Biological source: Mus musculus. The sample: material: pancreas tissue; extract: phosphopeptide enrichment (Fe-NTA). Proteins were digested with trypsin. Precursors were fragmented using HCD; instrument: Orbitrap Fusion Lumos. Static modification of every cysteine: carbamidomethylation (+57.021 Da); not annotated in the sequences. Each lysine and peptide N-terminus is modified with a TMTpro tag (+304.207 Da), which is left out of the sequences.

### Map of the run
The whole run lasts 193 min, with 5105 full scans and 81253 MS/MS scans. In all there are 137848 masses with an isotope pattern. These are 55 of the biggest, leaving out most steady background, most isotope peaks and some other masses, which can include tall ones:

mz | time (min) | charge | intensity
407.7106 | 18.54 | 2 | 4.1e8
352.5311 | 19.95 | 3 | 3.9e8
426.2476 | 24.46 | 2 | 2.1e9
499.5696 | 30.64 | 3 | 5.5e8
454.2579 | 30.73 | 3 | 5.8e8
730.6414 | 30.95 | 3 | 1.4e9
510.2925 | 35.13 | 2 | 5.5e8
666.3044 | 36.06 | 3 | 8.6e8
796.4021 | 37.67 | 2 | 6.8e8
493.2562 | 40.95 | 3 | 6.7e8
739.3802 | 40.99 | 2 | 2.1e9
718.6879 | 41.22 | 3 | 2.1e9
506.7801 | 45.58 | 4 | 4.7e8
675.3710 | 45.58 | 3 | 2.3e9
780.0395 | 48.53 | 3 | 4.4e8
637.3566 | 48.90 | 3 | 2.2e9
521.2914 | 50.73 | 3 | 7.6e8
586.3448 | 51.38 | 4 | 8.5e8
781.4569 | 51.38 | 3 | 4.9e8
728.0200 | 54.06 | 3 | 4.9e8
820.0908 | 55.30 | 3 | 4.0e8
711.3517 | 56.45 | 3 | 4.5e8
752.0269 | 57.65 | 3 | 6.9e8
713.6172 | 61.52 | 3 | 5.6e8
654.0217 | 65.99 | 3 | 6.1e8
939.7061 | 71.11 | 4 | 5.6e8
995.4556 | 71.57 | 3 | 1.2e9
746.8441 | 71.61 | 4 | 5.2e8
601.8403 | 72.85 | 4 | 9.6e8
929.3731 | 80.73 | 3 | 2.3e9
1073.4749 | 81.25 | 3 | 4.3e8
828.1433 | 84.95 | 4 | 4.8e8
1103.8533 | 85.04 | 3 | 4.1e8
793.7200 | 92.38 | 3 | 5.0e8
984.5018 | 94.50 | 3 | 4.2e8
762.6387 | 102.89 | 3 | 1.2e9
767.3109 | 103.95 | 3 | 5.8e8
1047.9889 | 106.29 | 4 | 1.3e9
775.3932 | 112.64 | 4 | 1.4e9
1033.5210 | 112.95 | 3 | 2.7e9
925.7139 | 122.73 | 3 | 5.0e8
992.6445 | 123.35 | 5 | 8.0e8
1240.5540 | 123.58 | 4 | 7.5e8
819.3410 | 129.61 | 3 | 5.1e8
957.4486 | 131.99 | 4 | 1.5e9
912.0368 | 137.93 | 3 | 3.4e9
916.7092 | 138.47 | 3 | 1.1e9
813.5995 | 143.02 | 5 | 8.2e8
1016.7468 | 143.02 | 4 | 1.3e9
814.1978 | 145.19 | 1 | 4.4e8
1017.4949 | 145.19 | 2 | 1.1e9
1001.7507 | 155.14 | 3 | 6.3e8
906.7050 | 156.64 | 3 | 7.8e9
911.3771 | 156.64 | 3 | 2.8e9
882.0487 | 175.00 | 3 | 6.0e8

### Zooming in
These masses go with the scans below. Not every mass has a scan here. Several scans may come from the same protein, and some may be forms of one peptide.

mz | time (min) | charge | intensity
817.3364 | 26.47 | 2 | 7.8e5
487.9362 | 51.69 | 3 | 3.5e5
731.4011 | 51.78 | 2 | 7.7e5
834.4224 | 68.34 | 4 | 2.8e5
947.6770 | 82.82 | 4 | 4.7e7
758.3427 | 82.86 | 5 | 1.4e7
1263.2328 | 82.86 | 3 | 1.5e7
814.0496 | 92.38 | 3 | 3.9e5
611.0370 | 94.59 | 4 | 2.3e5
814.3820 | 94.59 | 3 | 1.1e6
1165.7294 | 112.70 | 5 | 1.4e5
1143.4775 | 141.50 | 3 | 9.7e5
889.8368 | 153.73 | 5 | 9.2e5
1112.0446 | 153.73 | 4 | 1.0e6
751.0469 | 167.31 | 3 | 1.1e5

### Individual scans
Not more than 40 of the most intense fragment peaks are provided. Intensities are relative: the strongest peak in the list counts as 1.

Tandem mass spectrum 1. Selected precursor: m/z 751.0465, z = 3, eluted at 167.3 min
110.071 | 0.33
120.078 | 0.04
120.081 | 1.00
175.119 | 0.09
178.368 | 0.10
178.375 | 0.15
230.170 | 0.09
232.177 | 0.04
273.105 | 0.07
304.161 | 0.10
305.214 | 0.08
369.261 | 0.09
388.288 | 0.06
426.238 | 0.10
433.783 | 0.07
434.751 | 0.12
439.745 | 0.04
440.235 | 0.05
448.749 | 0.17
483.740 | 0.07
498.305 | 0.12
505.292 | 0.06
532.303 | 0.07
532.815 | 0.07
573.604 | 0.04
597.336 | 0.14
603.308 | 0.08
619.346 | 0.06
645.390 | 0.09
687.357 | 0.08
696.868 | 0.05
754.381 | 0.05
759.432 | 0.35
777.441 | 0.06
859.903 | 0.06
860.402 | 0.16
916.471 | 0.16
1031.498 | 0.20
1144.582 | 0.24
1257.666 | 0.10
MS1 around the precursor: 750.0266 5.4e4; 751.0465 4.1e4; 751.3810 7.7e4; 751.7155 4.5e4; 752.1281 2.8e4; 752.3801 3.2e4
Best match: S[+79.9663]ASINHLLDALEAVEER, moderate or SAS[+79.9663]INHLLDALEAVEER, very weak
The fragments leave the site open.
Source protein: Tumor necrosis factor receptor superfamily member 10B (Tnfrsf10b, Q9QZM4)
Peak labels, taking the likeliest candidate: 175.12 y1, 304.16 y2, 603.31 y5, 916.47 y8, 1031.50 y9, 1144.58 y10, 1257.67 y11, 532.30 b3-H3PO4, 645.39 b4-H3PO4, 759.43 b5-H3PO4, 448.75 b6-H3PO4²⁺, 505.29 b7-H3PO4²⁺, 619.35 b9-H3PO4²⁺, 110.07 H immonium, 305.21 tag ion

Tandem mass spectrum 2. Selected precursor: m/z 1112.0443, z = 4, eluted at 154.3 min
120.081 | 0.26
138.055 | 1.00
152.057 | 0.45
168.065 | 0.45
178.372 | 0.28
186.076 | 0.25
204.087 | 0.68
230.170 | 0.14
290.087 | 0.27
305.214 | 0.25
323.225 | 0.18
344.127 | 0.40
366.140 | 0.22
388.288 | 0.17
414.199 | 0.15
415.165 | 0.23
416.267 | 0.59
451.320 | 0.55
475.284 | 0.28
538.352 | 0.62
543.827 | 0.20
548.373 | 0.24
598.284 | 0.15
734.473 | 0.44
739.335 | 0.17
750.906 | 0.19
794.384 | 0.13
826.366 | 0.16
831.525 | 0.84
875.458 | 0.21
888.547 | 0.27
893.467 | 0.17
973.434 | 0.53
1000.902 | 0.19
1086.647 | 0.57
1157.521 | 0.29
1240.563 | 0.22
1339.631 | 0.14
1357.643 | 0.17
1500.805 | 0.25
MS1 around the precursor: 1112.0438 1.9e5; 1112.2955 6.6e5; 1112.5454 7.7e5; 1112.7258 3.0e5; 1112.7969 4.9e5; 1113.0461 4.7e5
Best match: TS[+79.9663]PSSFPSPSTQPPGPSWTATFDTVPMDAPTGPPVSK, strong
Source protein: Serine/threonine-protein phosphatase 6 regulatory subunit 1 (Ppp6r1, Q7TSI3)
Peak labels: 451.32 y1, 538.35 y2, 734.47 y4, 831.53 y5, 416.27 y5²⁺, 888.55 y6, 1086.65 y8, 543.83 y8²⁺, 1500.81 y12, 750.91 y12²⁺, 475.28 b2-H3PO4, 739.34 b4-H2O, 826.37 b5-H2O, 893.47 b6-H3PO4, 973.43 b6-H2O, 1157.52 b8-H2O, 344.13 internal-PMD, 414.20 internal-PSTQ, 415.17 internal-PMDA, 598.28 internal-PSPSTQ, 120.08 F immonium, 305.21 tag ion

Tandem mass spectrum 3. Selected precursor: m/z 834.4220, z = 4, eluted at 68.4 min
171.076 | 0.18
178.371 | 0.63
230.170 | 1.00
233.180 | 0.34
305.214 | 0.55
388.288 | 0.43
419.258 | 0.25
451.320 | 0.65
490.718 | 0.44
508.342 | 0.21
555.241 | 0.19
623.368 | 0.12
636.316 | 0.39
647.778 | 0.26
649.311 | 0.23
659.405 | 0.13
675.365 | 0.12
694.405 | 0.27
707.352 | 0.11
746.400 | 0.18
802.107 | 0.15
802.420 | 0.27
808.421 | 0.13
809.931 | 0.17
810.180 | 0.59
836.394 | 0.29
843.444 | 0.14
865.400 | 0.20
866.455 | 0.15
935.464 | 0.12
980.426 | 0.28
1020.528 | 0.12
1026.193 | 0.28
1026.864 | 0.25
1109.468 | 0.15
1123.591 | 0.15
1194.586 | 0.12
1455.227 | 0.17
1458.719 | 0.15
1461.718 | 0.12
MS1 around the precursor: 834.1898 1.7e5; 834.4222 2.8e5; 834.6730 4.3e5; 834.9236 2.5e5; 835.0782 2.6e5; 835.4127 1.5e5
Best match: SEDAEVS[+79.9663]KDEEEKGDNEK, strong
Source protein: High mobility group nucleosome-binding domain-containing protein 5 (Hmgn5, Q9JL35)
Peak labels: 451.32 y1, 694.41 y3, 866.46 y5, 843.44 y9²⁺, 636.32 b3, 707.35 b4, 836.39 b5, 935.46 b6, 809.93 prec-H3PO4⁴⁺, 305.21 tag ion, 810.18 prec-H3PO4⁴⁺ isotope

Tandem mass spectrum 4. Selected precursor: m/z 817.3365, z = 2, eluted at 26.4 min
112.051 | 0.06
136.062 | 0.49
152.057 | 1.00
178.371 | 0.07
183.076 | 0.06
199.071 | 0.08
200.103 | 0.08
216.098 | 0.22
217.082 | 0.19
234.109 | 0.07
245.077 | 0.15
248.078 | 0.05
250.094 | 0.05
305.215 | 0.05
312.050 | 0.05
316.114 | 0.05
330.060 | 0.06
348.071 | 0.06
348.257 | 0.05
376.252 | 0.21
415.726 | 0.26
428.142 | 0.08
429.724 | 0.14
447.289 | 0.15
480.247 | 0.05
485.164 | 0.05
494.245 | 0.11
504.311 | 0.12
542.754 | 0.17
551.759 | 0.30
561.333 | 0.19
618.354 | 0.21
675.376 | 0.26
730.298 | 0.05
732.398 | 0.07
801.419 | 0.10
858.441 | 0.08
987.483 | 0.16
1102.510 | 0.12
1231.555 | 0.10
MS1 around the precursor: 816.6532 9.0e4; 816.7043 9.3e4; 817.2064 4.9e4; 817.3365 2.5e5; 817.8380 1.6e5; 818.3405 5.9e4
Best match: AAGGGGGS[+79.9663]GEDEAQS, very strong
Source protein: Golgi phosphoprotein 3 (Golph3, Q9CRA5)
Peak labels: 234.11 y2, 376.25 b1, 447.29 b2, 504.31 b3, 561.33 b4, 618.35 b5, 675.38 b6, 732.40 b7, 216.10 y2-H2O, 217.08 y2-NH3, 801.42 b8-H3PO4, 858.44 b9-H3PO4, 987.48 b10-H3PO4, 1102.51 b11-H3PO4, 1231.56 b12-H3PO4, 348.26 a1, 316.11 internal-DEA, 305.22 tag ion

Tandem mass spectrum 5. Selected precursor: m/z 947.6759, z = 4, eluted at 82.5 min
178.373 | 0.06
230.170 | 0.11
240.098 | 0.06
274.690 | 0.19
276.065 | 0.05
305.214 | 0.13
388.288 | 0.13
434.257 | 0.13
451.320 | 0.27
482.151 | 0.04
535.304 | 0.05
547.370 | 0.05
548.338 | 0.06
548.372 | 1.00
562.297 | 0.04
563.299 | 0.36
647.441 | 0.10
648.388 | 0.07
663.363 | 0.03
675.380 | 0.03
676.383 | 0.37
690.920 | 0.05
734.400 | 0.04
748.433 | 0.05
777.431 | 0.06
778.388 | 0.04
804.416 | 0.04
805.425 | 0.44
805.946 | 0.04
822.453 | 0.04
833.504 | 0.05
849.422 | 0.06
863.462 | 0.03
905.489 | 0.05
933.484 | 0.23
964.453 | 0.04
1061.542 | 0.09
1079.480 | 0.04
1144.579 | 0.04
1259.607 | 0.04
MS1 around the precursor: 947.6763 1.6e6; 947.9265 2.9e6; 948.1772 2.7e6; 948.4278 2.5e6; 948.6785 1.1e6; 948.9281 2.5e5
Best match: EELEQQT[+79.9663]DGDCDEEDDDKDGEVPK, very strong
Source protein: Translocation protein SEC62 (Sec62, Q8BU14)
Peak labels: 451.32 y1, 548.37 y2, 274.69 y2²⁺, 647.44 y3, 833.50 y5, 690.92 y7²⁺, 748.43 y8²⁺, 805.95 y9²⁺, 863.46 y10²⁺, 434.26 b1, 563.30 b2, 676.38 b3, 805.43 b4, 933.48 b5, 1061.54 b6, 1144.58 b7-H3PO4, 1259.61 b8-H3PO4, 535.30 a2, 648.39 a3, 777.43 a4, 905.49 a5, 276.07 internal-DC, 548.34 internal-DK, 663.36 internal-DDK, 734.40 internal-KDGE, 778.39 internal-DDDK, 305.21 tag ion

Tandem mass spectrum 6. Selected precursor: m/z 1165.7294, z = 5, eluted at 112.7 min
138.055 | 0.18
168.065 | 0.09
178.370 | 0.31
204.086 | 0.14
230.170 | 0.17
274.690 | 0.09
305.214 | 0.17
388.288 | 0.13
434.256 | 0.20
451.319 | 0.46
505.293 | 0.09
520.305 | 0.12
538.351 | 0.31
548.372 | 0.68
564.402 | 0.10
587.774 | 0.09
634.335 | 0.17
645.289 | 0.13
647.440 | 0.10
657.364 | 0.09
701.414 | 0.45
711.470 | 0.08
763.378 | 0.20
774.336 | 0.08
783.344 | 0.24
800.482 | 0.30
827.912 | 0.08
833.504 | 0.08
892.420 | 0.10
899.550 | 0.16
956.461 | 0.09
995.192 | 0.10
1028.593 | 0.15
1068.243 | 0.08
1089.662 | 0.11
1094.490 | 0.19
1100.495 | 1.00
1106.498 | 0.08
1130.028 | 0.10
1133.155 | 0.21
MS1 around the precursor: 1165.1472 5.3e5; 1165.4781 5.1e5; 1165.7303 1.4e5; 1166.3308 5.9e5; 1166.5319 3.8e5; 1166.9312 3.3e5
Best match: SQHS[+79.9663]SGNGNDFEMITKEELEQQTDGDCDEEDDDKDGEVPK, very weak or SQHSS[+79.9663]GNGNDFEMITKEELEQQTDGDCDEEDDDKDGEVPK, very weak or SQHSSGNGNDFEMITKEELEQQT[+79.9663]DGDCDEEDDDKDGEVPK, very weak or SQHSSGNGNDFEMIT[+79.9663]KEELEQQTDGDCDEEDDDKDGEVPK, very weak
The fragments leave the site open.
Source protein: Translocation protein SEC62 (Sec62, Q8BU14), if the peptide is right
Peak labels, taking the likeliest candidate: 451.32 y1, 548.37 y2, 274.69 y2²⁺, 647.44 y3, 833.50 y5, 1130.03 y14²⁺, 520.31 b2, 657.36 b3, 305.21 tag ion

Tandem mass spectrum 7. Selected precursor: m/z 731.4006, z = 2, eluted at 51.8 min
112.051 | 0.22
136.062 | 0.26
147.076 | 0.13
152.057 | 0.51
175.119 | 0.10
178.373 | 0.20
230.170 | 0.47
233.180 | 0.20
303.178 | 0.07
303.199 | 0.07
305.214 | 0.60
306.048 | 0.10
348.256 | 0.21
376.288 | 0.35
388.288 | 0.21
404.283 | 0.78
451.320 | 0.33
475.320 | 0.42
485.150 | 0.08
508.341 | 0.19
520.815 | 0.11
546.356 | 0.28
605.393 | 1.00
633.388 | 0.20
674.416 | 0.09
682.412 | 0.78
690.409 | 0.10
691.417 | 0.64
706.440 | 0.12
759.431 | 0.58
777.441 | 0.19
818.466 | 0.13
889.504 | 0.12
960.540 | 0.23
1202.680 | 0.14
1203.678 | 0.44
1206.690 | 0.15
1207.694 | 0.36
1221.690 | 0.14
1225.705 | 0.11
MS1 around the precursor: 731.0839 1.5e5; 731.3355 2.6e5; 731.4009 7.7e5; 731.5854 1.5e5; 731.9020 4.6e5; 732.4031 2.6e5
Best match: VAASGS[+79.9663]PGK, very strong
Source protein: Zinc finger CCCH-type antiviral protein 1 (Zc3hav1, Q3UPF5)
Peak labels: 451.32 y1, 508.34 y2, 605.39 y3, 404.28 b1, 475.32 b2, 546.36 b3, 633.39 b4, 690.41 b5, 674.42 y4-H3PO4, 818.47 y6-H3PO4, 889.50 y7-H3PO4, 960.54 y8-H3PO4, 759.43 b6-H3PO4, 376.29 a1, 682.41 prec-H3PO4²⁺, 305.21 tag ion

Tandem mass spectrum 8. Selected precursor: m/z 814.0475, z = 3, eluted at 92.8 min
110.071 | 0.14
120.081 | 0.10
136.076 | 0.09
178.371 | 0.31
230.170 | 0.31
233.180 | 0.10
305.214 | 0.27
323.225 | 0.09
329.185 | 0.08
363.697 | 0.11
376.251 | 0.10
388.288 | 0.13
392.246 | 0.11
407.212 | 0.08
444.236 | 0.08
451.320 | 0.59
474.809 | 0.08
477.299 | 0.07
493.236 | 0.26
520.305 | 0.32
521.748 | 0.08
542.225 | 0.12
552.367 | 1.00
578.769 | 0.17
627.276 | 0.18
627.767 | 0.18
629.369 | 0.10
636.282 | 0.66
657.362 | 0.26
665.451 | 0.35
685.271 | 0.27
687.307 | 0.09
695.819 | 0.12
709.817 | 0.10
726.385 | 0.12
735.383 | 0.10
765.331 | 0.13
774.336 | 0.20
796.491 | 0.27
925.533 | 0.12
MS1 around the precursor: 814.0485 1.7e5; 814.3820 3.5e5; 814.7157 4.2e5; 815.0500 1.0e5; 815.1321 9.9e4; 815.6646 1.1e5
Best match: SQHS[+79.9663]SGNGNDFEMITK, strong
Source protein: Translocation protein SEC62 (Sec62, Q8BU14)
Peak labels: 451.32 y1, 552.37 y2, 665.45 y3, 796.49 y4, 925.53 y5, 392.25 b1, 520.31 b2, 657.36 b3, 329.19 b3²⁺, 726.39 b4-H3PO4, 363.70 b4-H3PO4²⁺, 407.21 b5-H3PO4²⁺, 629.37 a3, 110.07 H immonium, 120.08 F immonium, 305.21 tag ion

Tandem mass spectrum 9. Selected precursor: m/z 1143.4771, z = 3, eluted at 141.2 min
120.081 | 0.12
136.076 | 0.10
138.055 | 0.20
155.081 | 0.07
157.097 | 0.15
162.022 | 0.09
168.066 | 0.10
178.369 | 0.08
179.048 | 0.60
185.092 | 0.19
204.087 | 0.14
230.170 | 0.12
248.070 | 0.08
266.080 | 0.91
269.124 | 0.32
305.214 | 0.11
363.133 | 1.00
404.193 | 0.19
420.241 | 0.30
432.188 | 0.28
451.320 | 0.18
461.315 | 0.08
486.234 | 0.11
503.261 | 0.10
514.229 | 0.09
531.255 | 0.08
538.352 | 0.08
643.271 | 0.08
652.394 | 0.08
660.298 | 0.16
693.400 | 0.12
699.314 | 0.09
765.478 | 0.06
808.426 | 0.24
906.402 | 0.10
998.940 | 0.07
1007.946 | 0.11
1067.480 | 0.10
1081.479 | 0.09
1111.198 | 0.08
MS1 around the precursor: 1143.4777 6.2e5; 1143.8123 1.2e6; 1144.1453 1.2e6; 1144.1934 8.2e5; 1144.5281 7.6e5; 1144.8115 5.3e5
Best match: RYS[+79.9663]DGWCEGVSSEGTGFFPGNYVEPSC, strong
Source protein: ABI gene family member 3 (Abi3, Q8BYZ1)
Peak labels: 179.05 y1, 266.08 y2, 363.13 y3, 461.32 b1, 906.40 b4, 248.07 y2-H2O, 693.40 b3-H3PO4, 808.43 b4-H3PO4, 699.31 b9-H3PO4²⁺, 1007.95 b16-H3PO4²⁺, 1081.48 b17-H3PO4²⁺, 155.08 internal-PG, 157.10 internal-GV, 185.09 internal-PS, 269.12 internal-PGN, 432.19 internal-PGNY, 531.26 internal-PGNYV, 660.30 internal-PGNYVE, 120.08 F immonium, 136.08 Y immonium, 305.21 tag ion

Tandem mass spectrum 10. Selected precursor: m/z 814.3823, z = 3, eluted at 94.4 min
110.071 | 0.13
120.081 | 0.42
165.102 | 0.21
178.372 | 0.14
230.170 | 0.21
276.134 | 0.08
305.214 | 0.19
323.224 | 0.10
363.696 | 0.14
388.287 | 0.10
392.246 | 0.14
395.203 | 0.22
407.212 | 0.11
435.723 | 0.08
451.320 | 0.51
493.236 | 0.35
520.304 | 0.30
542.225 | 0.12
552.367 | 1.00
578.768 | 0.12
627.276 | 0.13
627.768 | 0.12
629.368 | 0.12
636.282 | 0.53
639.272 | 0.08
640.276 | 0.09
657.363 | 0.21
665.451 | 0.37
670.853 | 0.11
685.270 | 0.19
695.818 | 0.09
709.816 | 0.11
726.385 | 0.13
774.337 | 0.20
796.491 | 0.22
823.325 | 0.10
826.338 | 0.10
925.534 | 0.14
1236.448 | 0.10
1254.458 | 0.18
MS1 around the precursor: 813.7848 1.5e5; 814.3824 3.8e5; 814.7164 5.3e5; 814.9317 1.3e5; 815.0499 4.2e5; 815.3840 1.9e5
Relative to scan 8, the neutral mass is about 1.00 Da heavier. Shared peaks include scan 8's b1, b2, b3, y1, y2, y3, y4 and y5.
Best match: SQHSS[+79.9663]GN[+0.9840]GNDFEMITK, strong
Source protein: Translocation protein SEC62 (Sec62, Q8BU14)
Peak labels: 451.32 y1, 552.37 y2, 665.45 y3, 796.49 y4, 925.53 y5, 392.25 b1, 520.30 b2, 657.36 b3, 542.23 b7²⁺, 685.27 b10²⁺, 823.33 b12²⁺, 726.39 b4-H2O, 363.70 b4-H2O²⁺, 407.21 b5-H3PO4²⁺, 435.72 b6-H3PO4²⁺, 493.24 b7-H3PO4²⁺, 578.77 b9-H3PO4²⁺, 636.28 b10-H3PO4²⁺, 709.82 b11-H3PO4²⁺, 774.34 b12-H3PO4²⁺, 629.37 a3, 110.07 H immonium, 120.08 F immonium, 305.21 tag ion

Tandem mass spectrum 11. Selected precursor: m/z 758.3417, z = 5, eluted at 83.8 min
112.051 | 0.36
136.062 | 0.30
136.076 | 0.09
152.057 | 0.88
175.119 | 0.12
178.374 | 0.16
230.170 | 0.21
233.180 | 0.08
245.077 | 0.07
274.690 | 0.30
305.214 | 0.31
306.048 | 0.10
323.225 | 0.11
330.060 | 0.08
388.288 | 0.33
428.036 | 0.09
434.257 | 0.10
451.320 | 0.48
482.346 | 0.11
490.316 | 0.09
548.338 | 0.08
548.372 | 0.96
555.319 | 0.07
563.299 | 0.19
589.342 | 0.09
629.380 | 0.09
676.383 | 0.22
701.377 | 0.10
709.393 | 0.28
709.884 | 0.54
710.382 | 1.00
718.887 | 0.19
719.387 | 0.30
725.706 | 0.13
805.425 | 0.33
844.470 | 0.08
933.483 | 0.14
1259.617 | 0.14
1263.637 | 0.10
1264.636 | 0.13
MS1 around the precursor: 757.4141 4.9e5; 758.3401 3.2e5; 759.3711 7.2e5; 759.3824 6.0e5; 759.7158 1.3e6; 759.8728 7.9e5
Same neutral mass as scan 5, in a different charge state. Recurring here: that scan's b1, b2, b3, b4, b5, y1, y2 and y2²⁺.
Best match: EELEQQT[+79.9663]DGDCDEEDDDKDGEVPK, strong
Source protein: Translocation protein SEC62 (Sec62, Q8BU14)
Peak labels: 451.32 y1, 548.37 y2, 274.69 y2²⁺, 434.26 b1, 563.30 b2, 676.38 b3, 805.43 b4, 933.48 b5, 1259.62 b8-H3PO4, 305.21 tag ion

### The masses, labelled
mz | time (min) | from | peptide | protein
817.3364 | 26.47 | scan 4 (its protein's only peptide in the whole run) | AAGGGGGS[+79.9663]GEDEAQS | Golph3 (rests on one peptide)
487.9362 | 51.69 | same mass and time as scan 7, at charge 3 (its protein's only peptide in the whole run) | VAASGS[+79.9663]PGK | Zc3hav1 (rests on one peptide)
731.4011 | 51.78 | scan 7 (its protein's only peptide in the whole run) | VAASGS[+79.9663]PGK | Zc3hav1 (rests on one peptide)
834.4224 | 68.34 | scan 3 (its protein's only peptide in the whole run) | SEDAEVS[+79.9663]KDEEEKGDNEK | Hmgn5 (rests on one peptide)
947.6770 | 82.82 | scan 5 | EELEQQT[+79.9663]DGDCDEEDDDKDGEVPK | Sec62
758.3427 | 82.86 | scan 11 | EELEQQT[+79.9663]DGDCDEEDDDKDGEVPK | Sec62
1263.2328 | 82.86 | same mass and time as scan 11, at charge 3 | EELEQQT[+79.9663]DGDCDEEDDDKDGEVPK | Sec62
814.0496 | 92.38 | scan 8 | SQHS[+79.9663]SGNGNDFEMITK | Sec62
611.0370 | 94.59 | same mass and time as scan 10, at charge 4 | SQHSS[+79.9663]GN[+0.9840]GNDFEMITK | Sec62
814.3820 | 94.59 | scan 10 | SQHSS[+79.9663]GN[+0.9840]GNDFEMITK | Sec62
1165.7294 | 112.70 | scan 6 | SQHS[+79.9663]SGNGNDFEMITKEELEQQTDGDCDEEDDDKDGEVPK (only a guess) | Sec62, if the peptide is right
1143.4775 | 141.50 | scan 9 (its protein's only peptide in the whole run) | RYS[+79.9663]DGWCEGVSSEGTGFFPGNYVEPSC | Abi3 (rests on one peptide)
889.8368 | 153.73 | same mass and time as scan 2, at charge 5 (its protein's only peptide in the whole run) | TS[+79.9663]PSSFPSPSTQPPGPSWTATFDTVPMDAPTGPPVSK | Ppp6r1 (rests on one peptide)
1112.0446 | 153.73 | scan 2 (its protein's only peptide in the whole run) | TS[+79.9663]PSSFPSPSTQPPGPSWTATFDTVPMDAPTGPPVSK | Ppp6r1 (rests on one peptide)
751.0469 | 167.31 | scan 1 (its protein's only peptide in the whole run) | S[+79.9663]ASINHLLDALEAVEER (site uncertain) | Tnfrsf10b (rests on one peptide)

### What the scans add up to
- Scans 5, 8, 10 and 11: 2 peptides of Translocation protein SEC62 (Sec62, Q8BU14). These scans cover residues 353-392 of its 398 residues. Scan 6 may belong here too.